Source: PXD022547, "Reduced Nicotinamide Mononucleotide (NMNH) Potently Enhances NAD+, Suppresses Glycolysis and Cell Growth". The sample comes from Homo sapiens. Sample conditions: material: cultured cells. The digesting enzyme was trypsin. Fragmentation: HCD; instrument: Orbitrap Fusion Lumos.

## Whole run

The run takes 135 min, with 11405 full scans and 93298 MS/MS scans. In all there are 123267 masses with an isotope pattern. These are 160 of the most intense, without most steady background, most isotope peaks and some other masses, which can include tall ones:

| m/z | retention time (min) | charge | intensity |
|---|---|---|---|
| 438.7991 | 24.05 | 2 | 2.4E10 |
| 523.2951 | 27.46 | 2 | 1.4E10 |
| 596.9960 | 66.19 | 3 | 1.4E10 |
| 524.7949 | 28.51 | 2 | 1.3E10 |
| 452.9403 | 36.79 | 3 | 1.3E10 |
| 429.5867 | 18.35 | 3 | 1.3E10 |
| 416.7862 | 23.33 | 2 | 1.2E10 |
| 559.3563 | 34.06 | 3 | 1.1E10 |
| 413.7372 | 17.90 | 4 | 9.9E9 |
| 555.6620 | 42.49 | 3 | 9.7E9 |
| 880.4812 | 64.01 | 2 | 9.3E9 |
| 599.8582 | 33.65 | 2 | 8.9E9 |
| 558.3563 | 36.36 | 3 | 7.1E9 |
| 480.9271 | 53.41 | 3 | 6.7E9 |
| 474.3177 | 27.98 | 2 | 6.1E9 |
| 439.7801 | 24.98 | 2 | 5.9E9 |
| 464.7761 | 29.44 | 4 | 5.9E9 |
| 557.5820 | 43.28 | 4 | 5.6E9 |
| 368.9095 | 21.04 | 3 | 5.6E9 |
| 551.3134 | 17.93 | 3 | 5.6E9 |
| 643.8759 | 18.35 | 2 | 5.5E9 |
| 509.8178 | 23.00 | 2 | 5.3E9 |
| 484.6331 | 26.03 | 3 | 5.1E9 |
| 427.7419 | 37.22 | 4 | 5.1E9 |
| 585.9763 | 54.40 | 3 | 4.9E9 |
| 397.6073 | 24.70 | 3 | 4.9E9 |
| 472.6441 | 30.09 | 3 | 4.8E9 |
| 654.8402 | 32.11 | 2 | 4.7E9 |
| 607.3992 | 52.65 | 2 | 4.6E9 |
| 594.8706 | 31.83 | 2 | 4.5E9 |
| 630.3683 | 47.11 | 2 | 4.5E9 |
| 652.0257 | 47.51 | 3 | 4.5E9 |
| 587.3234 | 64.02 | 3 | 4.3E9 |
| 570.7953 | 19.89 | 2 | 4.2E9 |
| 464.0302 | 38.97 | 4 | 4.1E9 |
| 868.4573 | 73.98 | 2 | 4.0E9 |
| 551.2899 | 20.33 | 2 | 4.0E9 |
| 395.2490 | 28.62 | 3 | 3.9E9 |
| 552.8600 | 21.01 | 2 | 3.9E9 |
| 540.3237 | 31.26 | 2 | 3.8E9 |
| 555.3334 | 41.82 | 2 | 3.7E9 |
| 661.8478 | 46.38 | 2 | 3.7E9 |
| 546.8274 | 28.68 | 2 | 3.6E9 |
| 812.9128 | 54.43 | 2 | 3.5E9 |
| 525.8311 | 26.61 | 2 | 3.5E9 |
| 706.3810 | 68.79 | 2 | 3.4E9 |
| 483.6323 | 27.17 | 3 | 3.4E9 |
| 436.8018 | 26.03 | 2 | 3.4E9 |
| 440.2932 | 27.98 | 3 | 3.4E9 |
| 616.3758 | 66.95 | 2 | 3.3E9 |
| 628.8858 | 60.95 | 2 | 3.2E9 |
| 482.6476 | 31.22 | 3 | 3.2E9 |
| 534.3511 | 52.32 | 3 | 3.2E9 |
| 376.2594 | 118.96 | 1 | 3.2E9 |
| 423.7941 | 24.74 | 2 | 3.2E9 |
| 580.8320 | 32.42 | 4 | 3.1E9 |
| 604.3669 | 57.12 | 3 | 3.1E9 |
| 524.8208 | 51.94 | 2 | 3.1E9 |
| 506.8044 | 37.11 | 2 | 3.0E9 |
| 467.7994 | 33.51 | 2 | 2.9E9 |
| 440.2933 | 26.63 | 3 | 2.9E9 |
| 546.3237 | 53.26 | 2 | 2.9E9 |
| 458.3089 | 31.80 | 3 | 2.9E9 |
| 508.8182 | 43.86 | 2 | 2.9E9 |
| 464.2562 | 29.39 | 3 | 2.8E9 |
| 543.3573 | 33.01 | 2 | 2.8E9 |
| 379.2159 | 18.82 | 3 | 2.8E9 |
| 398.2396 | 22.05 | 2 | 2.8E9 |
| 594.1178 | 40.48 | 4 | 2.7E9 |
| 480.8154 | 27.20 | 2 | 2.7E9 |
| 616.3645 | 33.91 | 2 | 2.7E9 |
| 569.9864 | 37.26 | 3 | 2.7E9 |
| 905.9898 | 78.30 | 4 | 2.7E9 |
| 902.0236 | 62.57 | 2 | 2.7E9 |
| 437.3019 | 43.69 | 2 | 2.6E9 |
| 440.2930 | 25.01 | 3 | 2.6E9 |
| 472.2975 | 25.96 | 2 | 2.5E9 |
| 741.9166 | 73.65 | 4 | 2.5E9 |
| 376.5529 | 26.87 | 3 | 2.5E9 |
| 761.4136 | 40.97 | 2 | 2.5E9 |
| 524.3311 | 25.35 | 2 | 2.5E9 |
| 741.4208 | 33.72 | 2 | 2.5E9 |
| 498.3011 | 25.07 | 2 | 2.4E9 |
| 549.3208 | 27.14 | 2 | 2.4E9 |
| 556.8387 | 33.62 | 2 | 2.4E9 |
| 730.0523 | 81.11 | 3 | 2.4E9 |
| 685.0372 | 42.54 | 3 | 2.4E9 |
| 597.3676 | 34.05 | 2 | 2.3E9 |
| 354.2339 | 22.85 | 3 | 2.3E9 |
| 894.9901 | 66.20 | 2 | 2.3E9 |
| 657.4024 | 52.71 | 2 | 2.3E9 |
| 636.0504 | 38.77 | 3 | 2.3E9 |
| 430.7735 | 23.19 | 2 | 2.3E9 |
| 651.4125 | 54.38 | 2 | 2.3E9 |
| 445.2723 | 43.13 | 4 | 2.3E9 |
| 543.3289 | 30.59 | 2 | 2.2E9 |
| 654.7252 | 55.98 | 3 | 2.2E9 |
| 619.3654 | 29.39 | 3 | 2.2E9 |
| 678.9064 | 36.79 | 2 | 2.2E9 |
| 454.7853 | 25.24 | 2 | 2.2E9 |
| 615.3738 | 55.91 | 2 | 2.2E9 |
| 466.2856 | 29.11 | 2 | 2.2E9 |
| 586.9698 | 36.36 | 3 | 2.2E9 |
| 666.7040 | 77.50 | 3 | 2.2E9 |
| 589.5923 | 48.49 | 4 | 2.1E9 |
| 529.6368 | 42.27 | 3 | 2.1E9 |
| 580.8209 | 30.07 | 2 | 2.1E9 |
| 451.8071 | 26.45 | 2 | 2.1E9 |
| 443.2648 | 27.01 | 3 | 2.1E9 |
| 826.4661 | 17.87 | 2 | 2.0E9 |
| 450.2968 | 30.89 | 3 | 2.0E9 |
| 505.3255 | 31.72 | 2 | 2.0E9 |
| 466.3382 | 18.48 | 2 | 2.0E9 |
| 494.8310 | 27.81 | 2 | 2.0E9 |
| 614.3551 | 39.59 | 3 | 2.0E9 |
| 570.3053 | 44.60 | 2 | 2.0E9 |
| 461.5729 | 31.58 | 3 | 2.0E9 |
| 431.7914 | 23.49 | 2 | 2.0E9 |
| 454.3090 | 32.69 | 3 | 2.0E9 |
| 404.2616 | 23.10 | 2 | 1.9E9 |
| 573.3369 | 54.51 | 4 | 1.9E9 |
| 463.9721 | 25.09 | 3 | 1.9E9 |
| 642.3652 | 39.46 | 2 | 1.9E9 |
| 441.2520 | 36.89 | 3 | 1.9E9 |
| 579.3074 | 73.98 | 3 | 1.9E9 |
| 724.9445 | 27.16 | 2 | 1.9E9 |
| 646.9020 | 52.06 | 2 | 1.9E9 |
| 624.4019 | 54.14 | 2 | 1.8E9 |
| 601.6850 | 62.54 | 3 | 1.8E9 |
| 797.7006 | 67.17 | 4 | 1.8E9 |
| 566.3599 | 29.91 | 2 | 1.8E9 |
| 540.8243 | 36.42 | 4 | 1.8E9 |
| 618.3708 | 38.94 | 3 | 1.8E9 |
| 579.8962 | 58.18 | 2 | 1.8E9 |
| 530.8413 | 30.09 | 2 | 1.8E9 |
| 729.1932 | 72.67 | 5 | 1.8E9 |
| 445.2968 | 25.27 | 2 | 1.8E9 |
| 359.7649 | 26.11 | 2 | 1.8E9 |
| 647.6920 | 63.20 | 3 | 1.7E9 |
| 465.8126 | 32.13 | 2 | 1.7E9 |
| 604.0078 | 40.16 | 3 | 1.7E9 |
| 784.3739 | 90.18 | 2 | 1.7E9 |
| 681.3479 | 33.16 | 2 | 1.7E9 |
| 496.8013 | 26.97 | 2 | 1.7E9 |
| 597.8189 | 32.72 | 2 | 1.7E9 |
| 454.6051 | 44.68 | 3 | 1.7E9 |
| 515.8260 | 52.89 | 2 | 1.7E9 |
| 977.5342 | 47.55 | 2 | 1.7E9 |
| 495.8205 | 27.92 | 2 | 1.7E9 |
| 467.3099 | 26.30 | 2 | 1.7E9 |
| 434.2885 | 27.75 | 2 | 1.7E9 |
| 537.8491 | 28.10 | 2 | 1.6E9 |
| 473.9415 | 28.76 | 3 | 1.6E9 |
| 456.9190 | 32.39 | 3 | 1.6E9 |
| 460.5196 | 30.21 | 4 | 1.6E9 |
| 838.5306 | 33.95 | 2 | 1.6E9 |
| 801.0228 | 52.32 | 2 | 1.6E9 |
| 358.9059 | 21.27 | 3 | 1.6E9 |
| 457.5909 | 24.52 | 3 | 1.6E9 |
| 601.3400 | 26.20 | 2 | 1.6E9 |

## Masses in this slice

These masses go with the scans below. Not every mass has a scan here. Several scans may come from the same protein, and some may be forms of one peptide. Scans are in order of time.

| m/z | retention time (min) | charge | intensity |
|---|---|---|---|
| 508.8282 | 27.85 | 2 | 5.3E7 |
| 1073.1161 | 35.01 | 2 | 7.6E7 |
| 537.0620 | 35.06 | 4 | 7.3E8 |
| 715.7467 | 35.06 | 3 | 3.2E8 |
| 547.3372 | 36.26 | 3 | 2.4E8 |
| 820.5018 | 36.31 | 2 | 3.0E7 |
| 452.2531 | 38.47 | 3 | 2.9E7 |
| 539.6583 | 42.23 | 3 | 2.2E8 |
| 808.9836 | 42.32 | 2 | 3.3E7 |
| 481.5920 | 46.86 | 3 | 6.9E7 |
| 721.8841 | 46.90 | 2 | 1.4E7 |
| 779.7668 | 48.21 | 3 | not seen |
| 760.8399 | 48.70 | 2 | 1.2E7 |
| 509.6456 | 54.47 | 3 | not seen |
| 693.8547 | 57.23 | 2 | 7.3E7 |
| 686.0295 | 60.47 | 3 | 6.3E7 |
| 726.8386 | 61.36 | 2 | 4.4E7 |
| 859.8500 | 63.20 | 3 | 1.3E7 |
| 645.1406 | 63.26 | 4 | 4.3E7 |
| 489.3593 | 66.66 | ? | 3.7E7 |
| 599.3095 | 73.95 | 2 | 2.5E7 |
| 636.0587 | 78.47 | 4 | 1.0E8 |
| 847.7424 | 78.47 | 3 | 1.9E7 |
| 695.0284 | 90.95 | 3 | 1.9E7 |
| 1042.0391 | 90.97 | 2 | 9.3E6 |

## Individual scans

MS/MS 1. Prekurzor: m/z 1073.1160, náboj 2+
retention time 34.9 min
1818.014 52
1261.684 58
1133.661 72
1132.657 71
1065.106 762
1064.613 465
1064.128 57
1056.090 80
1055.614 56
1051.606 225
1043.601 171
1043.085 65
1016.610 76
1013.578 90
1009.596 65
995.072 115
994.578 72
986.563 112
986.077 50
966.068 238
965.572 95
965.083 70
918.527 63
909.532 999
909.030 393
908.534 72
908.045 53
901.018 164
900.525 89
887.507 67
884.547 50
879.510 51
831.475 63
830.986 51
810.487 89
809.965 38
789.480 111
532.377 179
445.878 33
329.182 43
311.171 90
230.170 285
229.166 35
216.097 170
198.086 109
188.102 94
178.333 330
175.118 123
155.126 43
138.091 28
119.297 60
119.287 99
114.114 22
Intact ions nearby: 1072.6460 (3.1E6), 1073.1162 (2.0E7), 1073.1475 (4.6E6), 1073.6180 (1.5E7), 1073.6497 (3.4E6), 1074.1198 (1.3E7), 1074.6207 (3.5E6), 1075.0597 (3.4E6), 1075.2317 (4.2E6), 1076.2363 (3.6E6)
Proposed sequence: NTLPTK(+229.16)ETIEQEK(+229.16)R
Certainty: 0.99
Source protein: Thymosin beta-10 (TMSB10, P63313)
Peak identities:
m/z 175.118: y1
m/z 188.102: a2
m/z 198.086: b2-18
m/z 216.097: b2
m/z 230.170: tag ion
m/z 311.171: b3-18
m/z 329.182: b3
m/z 532.377: y2
m/z 789.480: y4
m/z 809.965: y9^2
m/z 884.547: b6
m/z 900.525: y5-18
m/z 909.030: y11^2
m/z 918.527: y5
m/z 965.572: y12^2
m/z 986.077: b13^2
m/z 1013.578: b7
m/z 1064.128: precursor-18^2
m/z 1064.613: precursor-17^2
m/z 1065.106: precursor-17^2 M+1
m/z 1132.657: y7
m/z 1133.661: y7 M+1
m/z 1261.684: y8

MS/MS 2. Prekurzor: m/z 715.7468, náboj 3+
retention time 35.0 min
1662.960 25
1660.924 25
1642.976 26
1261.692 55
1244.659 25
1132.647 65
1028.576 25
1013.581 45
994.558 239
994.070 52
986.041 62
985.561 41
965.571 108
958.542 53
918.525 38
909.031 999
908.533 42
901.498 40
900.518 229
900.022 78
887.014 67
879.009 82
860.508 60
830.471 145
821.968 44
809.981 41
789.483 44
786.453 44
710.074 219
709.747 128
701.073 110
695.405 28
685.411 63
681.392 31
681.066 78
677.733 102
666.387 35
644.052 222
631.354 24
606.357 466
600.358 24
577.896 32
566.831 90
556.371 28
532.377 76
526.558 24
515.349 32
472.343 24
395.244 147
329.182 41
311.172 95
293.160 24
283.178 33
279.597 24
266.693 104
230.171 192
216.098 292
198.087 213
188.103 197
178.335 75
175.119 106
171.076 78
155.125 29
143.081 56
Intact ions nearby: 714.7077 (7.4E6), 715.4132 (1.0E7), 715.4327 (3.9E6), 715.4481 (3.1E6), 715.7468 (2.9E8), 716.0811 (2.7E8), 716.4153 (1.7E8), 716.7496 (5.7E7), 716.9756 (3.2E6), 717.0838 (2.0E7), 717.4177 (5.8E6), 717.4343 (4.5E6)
Same neutral mass as scan 1, in a different charge state and at about the same time. The peaks in common include that scan's y2, y4, y5, y7, y8, y9^2, y11^2 and y12^2.
Proposed sequence: NTLPTK(+229.16)ETIEQEK(+229.16)R
Certainty: 0.99
Source protein: Thymosin beta-10 (TMSB10, P63313)
Peak identities:
m/z 175.119: y1
m/z 188.103: a2
m/z 198.087: b2-18
m/z 216.098: b2
m/z 230.171: tag ion
m/z 266.693: y2^2
m/z 311.172: b3-18
m/z 329.182: b3
m/z 395.244: y4^2
m/z 515.349: y2-17
m/z 532.377: y2
m/z 566.831: y7^2
m/z 606.357: y11^3
m/z 631.354: y8^2
m/z 644.052: y12^3
m/z 677.733: y13^3
m/z 685.411: PTK(+229.16)E internal
m/z 709.747: precursor-18^3
m/z 710.074: precursor-17^3
m/z 786.453: PTK(+229.16)ET internal
m/z 789.483: y4
m/z 809.981: y9^2
m/z 860.508: y10^2
m/z 900.022: y11-18^2
m/z 900.518: y5-18
m/z 901.498: y5-17
m/z 909.031: y11^2
m/z 918.525: y5
m/z 965.571: y12^2
m/z 1013.581: b7
m/z 1132.647: y7
m/z 1244.659: y8-17
m/z 1261.692: y8

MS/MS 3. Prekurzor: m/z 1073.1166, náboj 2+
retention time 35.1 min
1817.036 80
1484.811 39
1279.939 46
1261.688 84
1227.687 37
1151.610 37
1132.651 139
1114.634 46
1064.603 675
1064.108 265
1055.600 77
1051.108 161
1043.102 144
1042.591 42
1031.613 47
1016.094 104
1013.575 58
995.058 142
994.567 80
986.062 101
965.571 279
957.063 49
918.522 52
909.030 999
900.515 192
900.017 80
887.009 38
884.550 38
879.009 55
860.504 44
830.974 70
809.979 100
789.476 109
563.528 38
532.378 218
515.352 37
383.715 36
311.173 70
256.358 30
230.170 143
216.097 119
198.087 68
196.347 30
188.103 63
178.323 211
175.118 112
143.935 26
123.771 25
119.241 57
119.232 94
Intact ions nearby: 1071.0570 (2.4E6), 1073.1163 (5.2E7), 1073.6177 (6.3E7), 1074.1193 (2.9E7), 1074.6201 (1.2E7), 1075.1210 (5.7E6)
Same neutral mass as scan 2, at another charge and at about the same time. Shared peaks include scan 2's y4, y5, y7, y8, y9^2, y10^2, y11^2 and y12^2.
Proposed sequence: NTLPTK(+229.16)ETIEQEK(+229.16)R
Certainty: 0.99
Source protein: Thymosin beta-10 (TMSB10, P63313)
Peak identities:
m/z 175.118: y1
m/z 188.103: a2
m/z 198.087: b2-18
m/z 216.097: b2
m/z 230.170: tag ion
m/z 311.173: b3-18
m/z 515.352: y2-17
m/z 532.378: y2
m/z 789.476: y4
m/z 809.979: y9^2
m/z 860.504: y10^2
m/z 884.550: b6
m/z 900.017: y11-18^2
m/z 900.515: y5-18
m/z 909.030: y11^2
m/z 918.522: y5
m/z 957.063: y12-17^2
m/z 965.571: y12^2
m/z 986.062: b13^2
m/z 1013.575: b7
m/z 1016.094: y13^2
m/z 1031.613: y6
m/z 1064.108: precursor-18^2
m/z 1064.603: precursor-17^2
m/z 1114.634: b8
m/z 1132.651: y7
m/z 1261.688: y8
m/z 1484.811: b11
m/z 1817.036: y11

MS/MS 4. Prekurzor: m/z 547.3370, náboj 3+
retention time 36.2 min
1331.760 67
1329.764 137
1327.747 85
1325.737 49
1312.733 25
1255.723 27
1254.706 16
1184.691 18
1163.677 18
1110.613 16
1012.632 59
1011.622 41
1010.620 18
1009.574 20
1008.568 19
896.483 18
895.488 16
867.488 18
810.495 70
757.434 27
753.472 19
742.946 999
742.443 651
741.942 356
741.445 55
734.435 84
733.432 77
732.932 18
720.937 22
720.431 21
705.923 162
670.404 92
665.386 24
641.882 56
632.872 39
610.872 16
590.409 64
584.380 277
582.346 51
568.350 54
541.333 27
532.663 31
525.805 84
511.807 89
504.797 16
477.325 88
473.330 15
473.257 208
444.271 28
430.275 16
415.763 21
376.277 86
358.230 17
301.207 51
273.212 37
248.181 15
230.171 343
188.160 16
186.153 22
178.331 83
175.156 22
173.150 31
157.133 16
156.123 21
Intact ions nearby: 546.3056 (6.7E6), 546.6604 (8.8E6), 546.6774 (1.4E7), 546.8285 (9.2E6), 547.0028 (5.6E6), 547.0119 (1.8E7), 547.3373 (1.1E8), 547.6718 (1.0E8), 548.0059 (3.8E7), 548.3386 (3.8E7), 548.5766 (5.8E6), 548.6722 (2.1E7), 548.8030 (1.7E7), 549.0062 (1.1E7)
Proposed sequence: (+229.16)-AGDK(+229.16)GYLTK(+229.16)
Certainty: 0.99
Source protein: Protein S100-A10 (S100A10, P60903)
Peak identities:
m/z 230.171: tag ion
m/z 273.212: a1
m/z 301.207: b1
m/z 358.230: b2
m/z 376.277: y1
m/z 415.763: b4^2
m/z 444.271: b5^2
m/z 473.257: b3
m/z 477.325: y2
m/z 525.805: b6^2
m/z 541.333: precursor-18^3
m/z 582.346: b7^2
m/z 584.380: y6^2
m/z 590.409: y3
m/z 632.872: b8^2
m/z 670.404: y8^2
m/z 753.472: y4
m/z 810.495: y5
m/z 1163.677: b7

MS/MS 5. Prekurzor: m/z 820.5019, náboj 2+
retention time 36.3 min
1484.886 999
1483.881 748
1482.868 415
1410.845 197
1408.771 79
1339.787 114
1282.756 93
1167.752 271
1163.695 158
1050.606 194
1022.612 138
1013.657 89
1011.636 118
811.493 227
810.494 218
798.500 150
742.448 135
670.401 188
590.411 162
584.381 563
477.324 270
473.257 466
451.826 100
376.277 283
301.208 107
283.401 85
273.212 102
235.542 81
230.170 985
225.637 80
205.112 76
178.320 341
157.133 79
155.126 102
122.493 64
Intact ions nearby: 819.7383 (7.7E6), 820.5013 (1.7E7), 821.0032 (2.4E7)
The same neutral mass as scan 4, in a different charge state and at about the same time. Shared peaks include that scan's b3, b7, y1, y2, y3, y5, y6^2 and y8^2.
Proposed sequence: (+229.16)-AGDK(+229.16)GYLTK(+229.16)
Certainty: 0.99
Source protein: Protein S100-A10 (S100A10, P60903)
Peak identities:
m/z 230.170: tag ion
m/z 273.212: a1
m/z 301.208: b1
m/z 376.277: y1
m/z 473.257: b3
m/z 477.324: y2
m/z 584.381: y6^2
m/z 590.411: y3
m/z 670.401: y8^2
m/z 810.494: y5
m/z 811.493: precursor-18^2
m/z 1022.612: a6
m/z 1050.606: b6
m/z 1163.695: b7
m/z 1167.752: y6

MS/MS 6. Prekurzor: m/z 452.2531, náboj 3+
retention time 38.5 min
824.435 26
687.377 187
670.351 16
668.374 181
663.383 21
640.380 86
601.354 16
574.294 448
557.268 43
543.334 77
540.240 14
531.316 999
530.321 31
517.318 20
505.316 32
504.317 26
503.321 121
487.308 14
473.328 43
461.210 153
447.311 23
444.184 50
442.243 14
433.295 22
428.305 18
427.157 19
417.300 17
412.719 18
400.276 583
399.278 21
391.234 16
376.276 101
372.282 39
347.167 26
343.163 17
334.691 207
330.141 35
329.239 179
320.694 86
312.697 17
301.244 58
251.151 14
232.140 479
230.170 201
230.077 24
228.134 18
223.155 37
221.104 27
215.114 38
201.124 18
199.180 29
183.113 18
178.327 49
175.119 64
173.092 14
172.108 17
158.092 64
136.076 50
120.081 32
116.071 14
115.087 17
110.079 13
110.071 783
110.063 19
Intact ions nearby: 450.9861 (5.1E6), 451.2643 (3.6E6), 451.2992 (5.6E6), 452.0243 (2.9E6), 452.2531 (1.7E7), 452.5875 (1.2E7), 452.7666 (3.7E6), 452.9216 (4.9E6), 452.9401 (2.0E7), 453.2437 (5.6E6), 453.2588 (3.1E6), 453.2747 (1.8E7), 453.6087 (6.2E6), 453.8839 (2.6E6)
Proposed sequence: (+229.16)-VAMHILNN(+0.98)GR
Certainty: 0.99
Source protein: Very long-chain specific acyl-CoA dehydrogenase, mitochondrial (ACADVL, P49748)
Peak identities:
m/z 110.071: imm(H)
m/z 158.092: y1-17
m/z 175.119: y1
m/z 215.114: y2-17
m/z 223.155: HI-28 internal
m/z 228.134: LN internal
m/z 230.077: NN(+0.98) internal
m/z 230.170: tag ion
m/z 232.140: y2
m/z 251.151: HI internal
m/z 301.244: a1
m/z 329.239: b1
m/z 330.141: y3-17
m/z 334.691: b4^2
m/z 343.163: LNN(+0.98) internal
m/z 347.167: y3
m/z 372.282: a2
m/z 391.234: b5^2
m/z 400.276: b2
m/z 412.719: y7^2
m/z 444.184: y4-17
m/z 461.210: y4
m/z 503.321: a3
m/z 531.316: b3
m/z 557.268: y5-17
m/z 574.294: y5
m/z 640.380: a4
m/z 668.374: b4
m/z 670.351: y6-17
m/z 687.377: y6
m/z 824.435: y7

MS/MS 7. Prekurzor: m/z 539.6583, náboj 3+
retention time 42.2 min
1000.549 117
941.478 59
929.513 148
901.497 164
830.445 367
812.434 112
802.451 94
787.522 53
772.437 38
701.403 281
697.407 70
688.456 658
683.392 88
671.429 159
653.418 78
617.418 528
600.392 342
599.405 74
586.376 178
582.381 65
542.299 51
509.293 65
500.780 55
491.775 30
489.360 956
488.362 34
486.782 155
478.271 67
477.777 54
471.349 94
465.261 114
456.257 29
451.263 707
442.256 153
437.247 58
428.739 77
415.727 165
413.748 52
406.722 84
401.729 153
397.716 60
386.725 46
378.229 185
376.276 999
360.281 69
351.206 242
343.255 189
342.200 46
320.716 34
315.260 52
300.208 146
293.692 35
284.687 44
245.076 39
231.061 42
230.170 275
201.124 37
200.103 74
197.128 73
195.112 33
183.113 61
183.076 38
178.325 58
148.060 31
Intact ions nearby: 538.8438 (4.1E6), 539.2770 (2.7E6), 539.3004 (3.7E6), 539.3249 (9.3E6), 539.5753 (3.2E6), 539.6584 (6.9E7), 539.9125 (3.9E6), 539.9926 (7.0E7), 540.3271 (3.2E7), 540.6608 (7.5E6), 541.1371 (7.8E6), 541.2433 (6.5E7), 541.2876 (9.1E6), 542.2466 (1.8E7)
Proposed sequence: LK(+229.16)DDEVAQLK(+229.16)
Certainty: 0.99
Source protein: L-lactate dehydrogenase B chain (LDHB, P07195)
Peak identities:
m/z 200.103: AQ internal
m/z 230.170: tag ion
m/z 231.061: DD internal
m/z 245.076: DE internal
m/z 284.687: b3-18^2
m/z 293.692: b3^2
m/z 342.200: b4-18^2
m/z 351.206: b4^2
m/z 376.276: y1
m/z 406.722: b5-18^2
m/z 415.727: b5^2
m/z 456.257: b6-18^2
m/z 465.261: b6^2
m/z 471.349: b2
m/z 489.360: y2
m/z 491.775: b7-18^2
m/z 500.780: b7^2
m/z 586.376: b3
m/z 599.405: y3-18
m/z 600.392: y3-17
m/z 617.418: y3
m/z 671.429: y4-17
m/z 683.392: b4-18
m/z 688.456: y4
m/z 701.403: b4
m/z 787.522: y5
m/z 802.451: a5
m/z 812.434: b5-18
m/z 830.445: b5
m/z 929.513: b6
m/z 1000.549: b7

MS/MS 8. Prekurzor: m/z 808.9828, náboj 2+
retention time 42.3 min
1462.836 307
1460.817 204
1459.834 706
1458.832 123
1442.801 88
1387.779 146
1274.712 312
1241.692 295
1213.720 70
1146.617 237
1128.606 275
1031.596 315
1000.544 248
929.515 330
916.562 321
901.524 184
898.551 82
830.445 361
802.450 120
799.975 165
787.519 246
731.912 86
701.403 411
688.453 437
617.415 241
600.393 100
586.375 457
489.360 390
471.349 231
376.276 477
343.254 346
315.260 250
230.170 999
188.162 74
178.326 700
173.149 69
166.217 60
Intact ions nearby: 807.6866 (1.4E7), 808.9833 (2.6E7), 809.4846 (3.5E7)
The same neutral mass as scan 7, at another charge and at about the same time. Shared peaks include scan 7's b5, b6, b7, y1, y2, y3, y4 and y5.
Proposed sequence: LK(+229.16)DDEVAQLK(+229.16)
Certainty: 0.99
Source protein: L-lactate dehydrogenase B chain (LDHB, P07195)
Peak identities:
m/z 230.170: tag ion
m/z 376.276: y1
m/z 471.349: b2
m/z 489.360: y2
m/z 586.375: b3
m/z 600.393: y3-17
m/z 617.415: y3
m/z 688.453: y4
m/z 701.403: b4
m/z 787.519: y5
m/z 799.975: precursor-18^2
m/z 802.450: a5
m/z 830.445: b5
m/z 898.551: y6-18
m/z 901.524: a6
m/z 916.562: y6
m/z 929.515: b6
m/z 1000.544: b7
m/z 1031.596: y7
m/z 1128.606: b8
m/z 1146.617: y8
m/z 1241.692: b9

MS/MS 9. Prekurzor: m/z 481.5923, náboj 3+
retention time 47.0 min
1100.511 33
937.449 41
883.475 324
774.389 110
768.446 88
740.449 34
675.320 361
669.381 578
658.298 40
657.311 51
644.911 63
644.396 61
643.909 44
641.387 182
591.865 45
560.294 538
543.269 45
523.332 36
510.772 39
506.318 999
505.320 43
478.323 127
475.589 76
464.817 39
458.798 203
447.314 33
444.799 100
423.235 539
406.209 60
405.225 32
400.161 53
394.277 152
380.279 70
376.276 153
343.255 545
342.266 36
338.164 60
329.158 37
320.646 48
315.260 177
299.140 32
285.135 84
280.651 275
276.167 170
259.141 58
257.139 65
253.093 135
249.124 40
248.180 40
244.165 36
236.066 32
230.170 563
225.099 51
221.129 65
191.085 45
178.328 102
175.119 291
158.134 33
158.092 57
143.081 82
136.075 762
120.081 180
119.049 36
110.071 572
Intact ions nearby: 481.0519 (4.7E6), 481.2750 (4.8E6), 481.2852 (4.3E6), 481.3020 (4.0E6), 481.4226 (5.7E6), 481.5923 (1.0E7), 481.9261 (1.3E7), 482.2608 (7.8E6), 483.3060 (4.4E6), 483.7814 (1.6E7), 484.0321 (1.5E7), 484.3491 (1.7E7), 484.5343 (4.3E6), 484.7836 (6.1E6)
Proposed sequence: (+229.16)-IYYVDHFTR
Certainty: 0.99
Source protein: E3 ubiquitin-protein ligase Itchy homolog (ITCH, Q96J02)
Peak identities:
m/z 110.071: imm(H)
m/z 120.081: imm(F)
m/z 136.075: imm(Y)
m/z 158.092: y1-17
m/z 175.119: y1
m/z 221.129: FT-28 internal
m/z 225.099: DH-28 internal
m/z 230.170: tag ion
m/z 249.124: FT internal
m/z 253.093: DH internal
m/z 257.139: HF-28 internal
m/z 259.141: y2-17
m/z 276.167: y2
m/z 280.651: y4^2
m/z 285.135: HF internal
m/z 315.260: a1
m/z 329.158: y5-18^2
m/z 338.164: y5^2
m/z 343.255: b1
m/z 400.161: DHF internal
m/z 405.225: y3-18
m/z 406.209: y3-17
m/z 423.235: y3
m/z 475.589: precursor-18^3
m/z 478.323: a2
m/z 506.318: b2
m/z 510.772: b6^2
m/z 543.269: y4-17
m/z 560.294: y4
m/z 641.387: a3
m/z 657.311: y5-18
m/z 658.298: y5-17
m/z 669.381: b3
m/z 675.320: y5
m/z 740.449: a4
m/z 768.446: b4
m/z 774.389: y6
m/z 883.475: b5
m/z 937.449: y7
m/z 1100.511: y8

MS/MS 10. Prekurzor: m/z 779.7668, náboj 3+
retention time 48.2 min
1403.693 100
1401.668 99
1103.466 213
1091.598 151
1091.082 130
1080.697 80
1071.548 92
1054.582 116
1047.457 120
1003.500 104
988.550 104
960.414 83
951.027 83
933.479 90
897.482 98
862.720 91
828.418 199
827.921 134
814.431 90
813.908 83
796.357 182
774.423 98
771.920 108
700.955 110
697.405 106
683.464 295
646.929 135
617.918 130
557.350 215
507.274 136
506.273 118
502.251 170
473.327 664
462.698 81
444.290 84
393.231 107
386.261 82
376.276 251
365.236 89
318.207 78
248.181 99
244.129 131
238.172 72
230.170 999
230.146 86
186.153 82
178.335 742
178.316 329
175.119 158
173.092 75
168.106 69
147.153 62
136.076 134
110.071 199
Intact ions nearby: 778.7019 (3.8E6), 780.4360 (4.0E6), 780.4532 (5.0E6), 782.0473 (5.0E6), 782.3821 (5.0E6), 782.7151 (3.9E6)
Proposed sequence: (+229.16)-YNC(+57.02)EYSGPPK(+229.16)PLPK(+229.16)
Certainty: 0.99
Source protein: NPC intracellular cholesterol transporter 1 (NPC1, O15118)
Peak identities:
m/z 136.076: imm(Y)
m/z 230.170: tag ion
m/z 365.236: a1
m/z 376.276: y1
m/z 393.231: b1
m/z 473.327: y2
m/z 507.274: b2
m/z 617.918: y7^2
m/z 683.464: y4
m/z 796.357: b4
m/z 827.921: b10^2
m/z 828.418: b10^2 M+1
m/z 1103.466: b7

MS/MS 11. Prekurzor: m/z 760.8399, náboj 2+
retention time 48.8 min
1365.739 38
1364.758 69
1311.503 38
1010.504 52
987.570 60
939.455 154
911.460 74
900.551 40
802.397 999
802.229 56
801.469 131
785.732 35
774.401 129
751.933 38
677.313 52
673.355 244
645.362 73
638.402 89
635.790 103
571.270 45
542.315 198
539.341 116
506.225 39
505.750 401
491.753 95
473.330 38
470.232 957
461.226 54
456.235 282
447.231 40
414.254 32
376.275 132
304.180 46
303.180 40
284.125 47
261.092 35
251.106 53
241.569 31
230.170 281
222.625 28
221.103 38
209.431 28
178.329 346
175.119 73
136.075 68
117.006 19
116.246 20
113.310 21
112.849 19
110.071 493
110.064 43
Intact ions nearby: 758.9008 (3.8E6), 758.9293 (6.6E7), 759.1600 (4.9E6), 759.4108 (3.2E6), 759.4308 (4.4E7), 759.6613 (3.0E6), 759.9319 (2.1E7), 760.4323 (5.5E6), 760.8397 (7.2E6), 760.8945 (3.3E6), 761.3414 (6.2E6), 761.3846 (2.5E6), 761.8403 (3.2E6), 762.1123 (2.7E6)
Proposed sequence: (+229.16)-PSQMEHAMETM
Certainty: 0.99
Source protein: Protein S100-A10 (S100A10, P60903)
Peak identities:
m/z 110.071: imm(H)
m/z 230.170: tag ion
m/z 251.106: y2
m/z 261.092: ME internal
m/z 414.254: b2
m/z 461.226: b6-18^2
m/z 470.232: b6^2
m/z 505.750: b7^2
m/z 542.315: b3
m/z 571.270: b8^2
m/z 635.790: b9^2
m/z 645.362: a4
m/z 673.355: b4
m/z 677.313: b10-18^2
m/z 774.401: a5
m/z 802.397: b5
m/z 911.460: a6
m/z 939.455: b6

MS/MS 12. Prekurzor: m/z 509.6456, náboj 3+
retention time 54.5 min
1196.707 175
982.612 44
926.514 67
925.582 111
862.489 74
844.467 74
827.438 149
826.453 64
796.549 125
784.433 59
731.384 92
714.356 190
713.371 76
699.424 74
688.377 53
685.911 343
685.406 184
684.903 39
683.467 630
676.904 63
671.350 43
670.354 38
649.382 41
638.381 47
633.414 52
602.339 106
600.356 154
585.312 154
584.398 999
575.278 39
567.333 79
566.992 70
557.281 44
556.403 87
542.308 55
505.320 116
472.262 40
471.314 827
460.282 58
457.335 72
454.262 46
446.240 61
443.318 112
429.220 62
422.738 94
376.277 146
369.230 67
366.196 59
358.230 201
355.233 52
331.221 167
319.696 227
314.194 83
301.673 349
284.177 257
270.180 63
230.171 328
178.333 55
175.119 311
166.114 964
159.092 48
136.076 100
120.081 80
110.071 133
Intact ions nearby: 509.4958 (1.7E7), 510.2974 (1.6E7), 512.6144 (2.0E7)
Proposed sequence: (+229.16)-LLQVAVEDRVR
Certainty: 0.85
Source protein: Isoform 8 of Dystrophin (DMD, P11532-14) (or a close relative)
Peak identities:
m/z 175.119: y1
m/z 230.171: tag ion
m/z 270.180: VAV internal
m/z 422.738: y7^2
m/z 472.262: y8^2
m/z 556.403: a3
m/z 584.398: b3
m/z 676.904: b10^2
m/z 683.467: b4
m/z 826.453: y7-18
m/z 827.438: y7-17
m/z 844.467: y7
m/z 926.514: y8-17
m/z 982.612: b7

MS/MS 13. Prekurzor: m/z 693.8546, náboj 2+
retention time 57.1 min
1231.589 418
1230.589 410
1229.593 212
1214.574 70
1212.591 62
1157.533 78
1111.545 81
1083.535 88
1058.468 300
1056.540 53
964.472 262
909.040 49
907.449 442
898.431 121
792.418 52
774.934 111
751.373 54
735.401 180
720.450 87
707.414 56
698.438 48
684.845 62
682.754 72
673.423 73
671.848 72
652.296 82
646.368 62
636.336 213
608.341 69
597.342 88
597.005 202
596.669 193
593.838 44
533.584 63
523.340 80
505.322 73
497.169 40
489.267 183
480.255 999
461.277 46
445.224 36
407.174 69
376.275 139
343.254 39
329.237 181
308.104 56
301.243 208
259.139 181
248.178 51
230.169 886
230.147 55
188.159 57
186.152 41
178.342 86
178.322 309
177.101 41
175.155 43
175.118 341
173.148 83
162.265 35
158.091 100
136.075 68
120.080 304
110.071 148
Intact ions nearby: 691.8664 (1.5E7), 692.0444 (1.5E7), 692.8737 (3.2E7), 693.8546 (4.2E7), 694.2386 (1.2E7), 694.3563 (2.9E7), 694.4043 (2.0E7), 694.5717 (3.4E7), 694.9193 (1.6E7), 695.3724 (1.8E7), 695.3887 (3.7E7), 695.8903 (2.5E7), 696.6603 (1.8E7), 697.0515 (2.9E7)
Proposed sequence: (+229.16)-VC(+57.02)FVGDGFTR
Certainty: 0.99
Source protein: Ribosome biogenesis protein NSA2 homolog (NSA2, O95478)
Peak identities:
m/z 120.080: imm(F)
m/z 158.091: y1-17
m/z 175.118: y1
m/z 230.169: tag ion
m/z 259.139: y2-17
m/z 301.243: a1
m/z 308.104: C(+57.02)F internal
m/z 329.237: b1
m/z 407.174: C(+57.02)FV internal
m/z 461.277: a2
m/z 480.255: y4
m/z 489.267: b2
m/z 608.341: a3
m/z 636.336: b3
m/z 652.296: y6
m/z 684.845: precursor-18^2
m/z 735.401: b4
m/z 751.373: y7
m/z 792.418: b5
m/z 898.431: y8
m/z 907.449: b6
m/z 964.472: b7
m/z 1058.468: y9
m/z 1111.545: b8
m/z 1212.591: b9

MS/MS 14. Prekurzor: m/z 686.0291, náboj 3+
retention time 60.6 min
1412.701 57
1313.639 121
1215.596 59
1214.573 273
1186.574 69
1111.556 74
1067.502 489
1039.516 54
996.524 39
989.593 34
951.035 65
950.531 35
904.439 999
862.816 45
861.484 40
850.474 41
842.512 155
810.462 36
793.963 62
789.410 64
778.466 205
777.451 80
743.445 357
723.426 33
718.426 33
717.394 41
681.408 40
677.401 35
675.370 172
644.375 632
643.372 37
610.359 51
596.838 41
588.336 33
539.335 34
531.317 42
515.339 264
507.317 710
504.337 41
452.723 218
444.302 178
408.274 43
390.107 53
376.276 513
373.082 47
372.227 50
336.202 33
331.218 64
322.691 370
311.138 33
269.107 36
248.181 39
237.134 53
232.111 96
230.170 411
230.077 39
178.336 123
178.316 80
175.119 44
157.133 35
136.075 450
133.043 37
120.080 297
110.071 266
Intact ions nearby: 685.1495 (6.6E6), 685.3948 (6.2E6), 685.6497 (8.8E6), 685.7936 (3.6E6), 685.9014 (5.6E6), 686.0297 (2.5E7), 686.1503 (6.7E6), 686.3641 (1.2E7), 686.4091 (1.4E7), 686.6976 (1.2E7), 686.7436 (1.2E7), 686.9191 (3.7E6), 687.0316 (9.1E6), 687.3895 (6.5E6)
Proposed sequence: (+229.16)-TIAC(+57.02)NDYFVVHMK(+229.16)
Certainty: 0.99
Source protein: Protein S100-A10 (S100A10, P60903)
Peak identities:
m/z 110.071: imm(H)
m/z 120.080: imm(F)
m/z 133.043: imm(C(cam))
m/z 136.075: imm(Y)
m/z 230.077: ND internal
m/z 230.170: tag ion
m/z 237.134: VH internal
m/z 269.107: HM internal
m/z 311.138: YF internal
m/z 322.691: y3^2
m/z 331.218: b1
m/z 336.202: VVH internal
m/z 372.227: y4^2
m/z 376.276: y1
m/z 390.107: C(+57.02)ND internal
m/z 444.302: b2
m/z 507.317: y2
m/z 515.339: b3
m/z 644.375: y3
m/z 675.370: b4
m/z 743.445: y4
m/z 789.410: b5
m/z 842.512: y5
m/z 904.439: b6
m/z 1067.502: b7
m/z 1186.574: a8
m/z 1214.573: b8
m/z 1313.639: b9
m/z 1412.701: b10

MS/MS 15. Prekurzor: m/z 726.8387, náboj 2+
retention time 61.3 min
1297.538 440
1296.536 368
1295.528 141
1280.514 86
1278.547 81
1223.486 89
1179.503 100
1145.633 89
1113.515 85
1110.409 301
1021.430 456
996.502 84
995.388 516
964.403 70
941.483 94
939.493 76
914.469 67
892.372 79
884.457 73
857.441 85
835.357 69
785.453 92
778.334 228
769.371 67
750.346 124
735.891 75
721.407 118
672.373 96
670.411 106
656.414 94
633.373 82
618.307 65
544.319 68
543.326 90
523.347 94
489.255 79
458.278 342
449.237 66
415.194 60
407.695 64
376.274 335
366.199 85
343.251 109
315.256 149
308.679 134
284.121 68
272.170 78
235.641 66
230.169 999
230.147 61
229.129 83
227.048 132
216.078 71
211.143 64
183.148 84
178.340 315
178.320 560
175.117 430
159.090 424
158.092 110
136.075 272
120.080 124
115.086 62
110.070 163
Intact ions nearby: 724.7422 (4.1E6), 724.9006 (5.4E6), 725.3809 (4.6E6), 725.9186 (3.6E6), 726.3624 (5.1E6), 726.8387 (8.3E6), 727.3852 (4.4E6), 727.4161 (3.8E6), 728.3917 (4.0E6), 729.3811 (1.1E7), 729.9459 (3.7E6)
Proposed sequence: (+229.16)-IDC(+57.02)C(+57.02)WGWAR
Certainty: 0.99
Source protein: Nephronectin (NPNT, Q6UXI9)
Peak identities:
m/z 158.092: y1-17
m/z 159.090: imm(W)
m/z 175.117: y1
m/z 229.129: y2-17
m/z 230.169: tag ion
m/z 315.256: a1
m/z 343.251: b1
m/z 458.278: b2
m/z 489.255: y4
m/z 618.307: b3
m/z 778.334: b4
m/z 835.357: y6
m/z 964.403: b5
m/z 995.388: y7
m/z 1021.430: b6
m/z 1110.409: y8
m/z 1278.547: b8

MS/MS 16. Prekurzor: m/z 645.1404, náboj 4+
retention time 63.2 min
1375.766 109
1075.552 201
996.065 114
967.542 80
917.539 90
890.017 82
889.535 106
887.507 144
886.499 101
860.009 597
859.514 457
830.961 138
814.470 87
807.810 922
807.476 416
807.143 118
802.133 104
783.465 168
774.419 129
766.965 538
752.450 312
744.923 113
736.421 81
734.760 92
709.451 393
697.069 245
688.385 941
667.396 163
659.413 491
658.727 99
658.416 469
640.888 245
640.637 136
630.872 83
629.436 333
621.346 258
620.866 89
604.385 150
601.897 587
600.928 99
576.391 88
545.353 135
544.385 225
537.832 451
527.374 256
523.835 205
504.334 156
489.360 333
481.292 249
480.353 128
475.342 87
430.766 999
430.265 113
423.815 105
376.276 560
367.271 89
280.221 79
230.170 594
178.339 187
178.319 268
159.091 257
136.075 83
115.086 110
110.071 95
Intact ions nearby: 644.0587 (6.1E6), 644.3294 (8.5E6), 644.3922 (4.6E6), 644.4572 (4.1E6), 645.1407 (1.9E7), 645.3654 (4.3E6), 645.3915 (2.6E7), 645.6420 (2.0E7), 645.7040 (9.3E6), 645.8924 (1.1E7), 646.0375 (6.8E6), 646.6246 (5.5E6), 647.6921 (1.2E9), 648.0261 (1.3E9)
Proposed sequence: (+229.16)-K(+229.16)SADTLWDIQK(+229.16)DLK(+229.16)
Certainty: 0.99
Source protein: L-lactate dehydrogenase B chain (LDHB, P07195)
Peak identities:
m/z 159.091: imm(W)
m/z 230.170: tag ion
m/z 376.276: y1
m/z 430.766: b4^2
m/z 481.292: b5^2
m/z 489.360: y2
m/z 537.832: b6^2
m/z 545.353: y5^2
m/z 601.897: y6^2
m/z 604.385: y3
m/z 630.872: b7^2
m/z 640.637: precursor-18^4
m/z 640.888: precursor-17^4
m/z 658.727: b11^3
m/z 659.413: y7^2
m/z 688.385: b8^2
m/z 697.069: b12^3
m/z 734.760: b13^3
m/z 736.421: b9-17^2
m/z 744.923: b9^2
m/z 752.450: y8^2
m/z 859.514: y10^2
m/z 860.009: y10^2 M+1
m/z 996.065: y13^2
m/z 1375.766: b8

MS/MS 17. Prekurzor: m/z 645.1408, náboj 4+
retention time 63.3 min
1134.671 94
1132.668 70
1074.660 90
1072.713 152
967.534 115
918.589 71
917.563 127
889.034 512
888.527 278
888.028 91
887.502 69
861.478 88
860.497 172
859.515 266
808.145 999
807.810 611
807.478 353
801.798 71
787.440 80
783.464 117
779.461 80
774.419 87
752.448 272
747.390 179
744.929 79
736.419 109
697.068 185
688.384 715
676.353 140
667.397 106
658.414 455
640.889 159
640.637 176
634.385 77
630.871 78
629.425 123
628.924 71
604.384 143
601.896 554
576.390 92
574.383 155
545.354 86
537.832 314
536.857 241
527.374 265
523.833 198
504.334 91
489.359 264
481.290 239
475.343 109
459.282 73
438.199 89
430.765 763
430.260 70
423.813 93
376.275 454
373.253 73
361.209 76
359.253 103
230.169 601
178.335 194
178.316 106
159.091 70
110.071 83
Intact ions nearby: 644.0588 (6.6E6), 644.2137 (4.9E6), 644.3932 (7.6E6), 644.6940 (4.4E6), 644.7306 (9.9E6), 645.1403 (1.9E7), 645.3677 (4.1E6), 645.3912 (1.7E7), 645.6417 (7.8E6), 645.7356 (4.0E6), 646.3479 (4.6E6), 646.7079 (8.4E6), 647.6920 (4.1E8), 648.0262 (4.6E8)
The same precursor as scan 16 and at about the same time. Recurring here: scan 16's b12^3, y1, y2, y3, y5^2, y6^2, y8^2 and y10^2.
Proposed sequence: (+229.16)-K(+229.16)SADTLWDIQK(+229.16)DLK(+229.16)
Certainty: 0.99
Source protein: L-lactate dehydrogenase B chain (LDHB, P07195)
Peak identities:
m/z 159.091: imm(W)
m/z 230.169: tag ion
m/z 373.253: b3^2
m/z 376.275: y1
m/z 430.765: b4^2
m/z 481.290: b5^2
m/z 489.359: y2
m/z 537.832: b6^2
m/z 545.354: y5^2
m/z 601.896: y6^2
m/z 604.384: y3
m/z 630.871: b7^2
m/z 640.637: precursor-18^4
m/z 640.889: precursor-17^4
m/z 688.384: b8^2
m/z 697.068: b12^3
m/z 736.419: b9-17^2
m/z 744.929: b9^2
m/z 752.448: y8^2
m/z 859.515: y10^2
m/z 1074.660: b6

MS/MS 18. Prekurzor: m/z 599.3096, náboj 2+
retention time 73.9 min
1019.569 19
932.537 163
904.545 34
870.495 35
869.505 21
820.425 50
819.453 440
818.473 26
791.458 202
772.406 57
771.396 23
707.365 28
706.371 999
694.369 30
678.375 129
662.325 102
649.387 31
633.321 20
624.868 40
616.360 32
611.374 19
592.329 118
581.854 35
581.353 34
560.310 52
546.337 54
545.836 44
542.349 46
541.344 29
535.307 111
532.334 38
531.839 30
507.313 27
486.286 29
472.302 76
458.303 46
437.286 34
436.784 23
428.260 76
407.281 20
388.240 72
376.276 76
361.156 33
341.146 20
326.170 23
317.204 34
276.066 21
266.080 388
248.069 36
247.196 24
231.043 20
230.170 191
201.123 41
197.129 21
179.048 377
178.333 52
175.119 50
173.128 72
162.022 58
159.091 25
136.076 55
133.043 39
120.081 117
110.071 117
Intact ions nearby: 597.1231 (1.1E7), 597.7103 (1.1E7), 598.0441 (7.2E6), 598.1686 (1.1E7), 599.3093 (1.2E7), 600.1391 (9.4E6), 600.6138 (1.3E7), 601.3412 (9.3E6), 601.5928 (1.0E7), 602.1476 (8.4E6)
Proposed sequence: no reliable match

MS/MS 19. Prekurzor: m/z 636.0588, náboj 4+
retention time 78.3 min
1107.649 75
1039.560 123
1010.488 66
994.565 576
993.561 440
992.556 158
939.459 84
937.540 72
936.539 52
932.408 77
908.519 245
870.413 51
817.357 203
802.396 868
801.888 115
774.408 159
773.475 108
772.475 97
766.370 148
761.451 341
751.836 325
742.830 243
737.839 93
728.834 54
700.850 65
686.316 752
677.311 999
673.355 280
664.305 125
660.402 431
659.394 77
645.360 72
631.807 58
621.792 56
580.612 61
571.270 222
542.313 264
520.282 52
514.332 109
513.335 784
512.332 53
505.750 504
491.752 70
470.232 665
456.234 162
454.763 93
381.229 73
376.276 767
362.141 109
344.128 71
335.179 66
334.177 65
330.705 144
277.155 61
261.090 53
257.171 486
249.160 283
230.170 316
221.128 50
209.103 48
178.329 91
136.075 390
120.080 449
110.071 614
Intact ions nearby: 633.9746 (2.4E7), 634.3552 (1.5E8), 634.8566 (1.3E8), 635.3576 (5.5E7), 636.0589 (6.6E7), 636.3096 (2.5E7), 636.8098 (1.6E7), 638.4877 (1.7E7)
Compared with scan 11, the neutral mass is about 1020.54 Da heavier. Recurring here: that scan's b3, b4, b5, b6, b6^2, b7^2 and b8^2.
Proposed sequence: (+229.16)-PSQMEHAMETMMFTFHK(+229.16)
Certainty: 0.99
Source protein: Protein S100-A10 (S100A10, P60903)
Peak identities:
m/z 110.071: imm(H)
m/z 120.080: imm(F)
m/z 209.103: HA internal
m/z 230.170: tag ion
m/z 257.171: y2^2
m/z 261.090: ME internal
m/z 330.705: y3^2
m/z 344.128: MET-18 internal
m/z 362.141: MET internal
m/z 376.276: y1
m/z 381.229: y4^2
m/z 454.763: y5^2
m/z 470.232: b6^2
m/z 505.750: b7^2
m/z 513.335: y2
m/z 520.282: y6^2
m/z 542.313: b3
m/z 571.270: b8^2
m/z 580.612: y12^3
m/z 631.807: precursor-17^4
m/z 645.360: a4
m/z 660.402: y3
m/z 673.355: b4
m/z 677.311: b10-18^2
m/z 686.316: b10^2
m/z 700.850: y9^2
m/z 742.830: b11-18^2
m/z 751.836: b11^2
m/z 761.451: y4
m/z 766.370: y10^2
m/z 801.888: y11^2
m/z 802.396: b5
m/z 817.357: b12^2
m/z 870.413: y12^2
m/z 908.519: y5
m/z 932.408: b14-18^2
m/z 939.459: b6
m/z 1010.488: b7
m/z 1039.560: y6

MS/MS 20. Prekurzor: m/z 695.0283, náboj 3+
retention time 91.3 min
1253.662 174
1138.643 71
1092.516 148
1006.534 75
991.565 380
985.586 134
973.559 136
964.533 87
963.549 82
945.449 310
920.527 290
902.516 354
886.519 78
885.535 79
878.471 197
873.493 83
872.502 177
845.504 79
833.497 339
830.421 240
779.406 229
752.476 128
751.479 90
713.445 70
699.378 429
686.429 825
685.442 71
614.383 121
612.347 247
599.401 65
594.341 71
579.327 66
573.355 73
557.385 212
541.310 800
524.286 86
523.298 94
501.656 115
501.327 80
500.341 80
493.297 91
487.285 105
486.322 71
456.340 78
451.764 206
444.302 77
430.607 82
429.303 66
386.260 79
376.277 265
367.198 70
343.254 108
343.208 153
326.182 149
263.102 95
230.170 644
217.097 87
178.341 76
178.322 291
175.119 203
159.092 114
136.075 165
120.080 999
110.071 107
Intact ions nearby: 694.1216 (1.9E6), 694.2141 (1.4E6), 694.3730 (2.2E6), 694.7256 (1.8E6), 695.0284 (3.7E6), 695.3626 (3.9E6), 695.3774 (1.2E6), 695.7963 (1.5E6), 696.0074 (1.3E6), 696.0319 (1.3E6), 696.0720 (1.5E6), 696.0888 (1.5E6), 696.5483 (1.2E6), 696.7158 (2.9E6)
Proposed sequence: (+229.16)-LTLEFSAFDMSAPTPAR
Certainty: 0.99
Source protein: Ubiquitin-like modifier-activating enzyme ATG7 (ATG7, O95352)
Peak identities:
m/z 120.080: imm(F)
m/z 175.119: y1
m/z 230.170: tag ion
m/z 263.102: FD internal
m/z 326.182: y3-17
m/z 343.208: y3
m/z 343.254: b1
m/z 367.198: APTP internal
m/z 444.302: b2
m/z 523.298: y5-18
m/z 524.286: y5-17
m/z 541.310: y5
m/z 557.385: b3
m/z 594.341: y6-18
m/z 612.347: y6
m/z 686.429: b4
m/z 699.378: y7
m/z 830.421: y8
m/z 833.497: b5
m/z 902.516: b6-18
m/z 920.527: b6
m/z 945.449: y9
m/z 973.559: b7-18
m/z 991.565: b7
m/z 1092.516: y10
m/z 1138.643: b8
m/z 1253.662: b9

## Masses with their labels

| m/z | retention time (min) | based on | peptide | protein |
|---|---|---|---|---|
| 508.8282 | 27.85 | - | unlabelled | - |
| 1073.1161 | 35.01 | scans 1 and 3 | NTLPTK(+229.16)ETIEQEK(+229.16)R | TMSB10 |
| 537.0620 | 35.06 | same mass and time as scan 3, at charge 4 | NTLPTK(+229.16)ETIEQEK(+229.16)R | TMSB10 |
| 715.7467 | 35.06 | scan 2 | NTLPTK(+229.16)ETIEQEK(+229.16)R | TMSB10 |
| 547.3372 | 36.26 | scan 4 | (+229.16)-AGDK(+229.16)GYLTK(+229.16) | S100A10 |
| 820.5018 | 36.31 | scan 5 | (+229.16)-AGDK(+229.16)GYLTK(+229.16) | S100A10 |
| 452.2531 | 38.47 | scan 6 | (+229.16)-VAMHILNN(+0.98)GR | ACADVL |
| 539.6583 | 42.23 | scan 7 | LK(+229.16)DDEVAQLK(+229.16) | LDHB |
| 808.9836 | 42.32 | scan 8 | LK(+229.16)DDEVAQLK(+229.16) | LDHB |
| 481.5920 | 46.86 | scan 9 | (+229.16)-IYYVDHFTR | ITCH |
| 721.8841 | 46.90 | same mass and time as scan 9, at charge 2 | (+229.16)-IYYVDHFTR | ITCH |
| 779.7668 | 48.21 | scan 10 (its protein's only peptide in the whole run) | (+229.16)-YNC(+57.02)EYSGPPK(+229.16)PLPK(+229.16) | NPC1 (rests on one peptide) |
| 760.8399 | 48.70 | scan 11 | (+229.16)-PSQMEHAMETM | S100A10 |
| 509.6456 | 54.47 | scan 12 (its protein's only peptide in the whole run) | (+229.16)-LLQVAVEDRVR | DMD (or a close relative) (rests on one peptide) |
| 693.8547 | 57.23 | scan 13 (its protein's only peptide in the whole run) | (+229.16)-VC(+57.02)FVGDGFTR | NSA2 (rests on one peptide) |
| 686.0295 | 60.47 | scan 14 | (+229.16)-TIAC(+57.02)NDYFVVHMK(+229.16) | S100A10 |
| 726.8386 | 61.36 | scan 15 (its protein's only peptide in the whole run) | (+229.16)-IDC(+57.02)C(+57.02)WGWAR | NPNT (rests on one peptide) |
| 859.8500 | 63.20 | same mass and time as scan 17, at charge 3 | (+229.16)-K(+229.16)SADTLWDIQK(+229.16)DLK(+229.16) | LDHB |
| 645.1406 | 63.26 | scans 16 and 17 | (+229.16)-K(+229.16)SADTLWDIQK(+229.16)DLK(+229.16) | LDHB |
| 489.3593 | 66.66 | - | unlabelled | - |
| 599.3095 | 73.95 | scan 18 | unlabelled | - |
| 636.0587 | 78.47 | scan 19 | (+229.16)-PSQMEHAMETMMFTFHK(+229.16) | S100A10 |
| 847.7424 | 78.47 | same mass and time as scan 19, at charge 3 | (+229.16)-PSQMEHAMETMMFTFHK(+229.16) | S100A10 |
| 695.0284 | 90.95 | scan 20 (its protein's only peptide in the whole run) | (+229.16)-LTLEFSAFDMSAPTPAR | ATG7 (rests on one peptide) |
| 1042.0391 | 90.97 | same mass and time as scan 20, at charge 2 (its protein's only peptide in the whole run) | (+229.16)-LTLEFSAFDMSAPTPAR | ATG7 (rests on one peptide) |

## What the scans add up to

- Scans 4, 5, 11, 14 and 19: 4 peptides of Protein S100-A10 (S100A10, P60903). These scans cover residues 2-18, 20-28 and 80-92 of its 97 residues.
- Scans 7, 8, 16 and 17: 2 peptides of L-lactate dehydrogenase B chain (LDHB, P07195). These scans cover residues 309-332 of its 334 residues.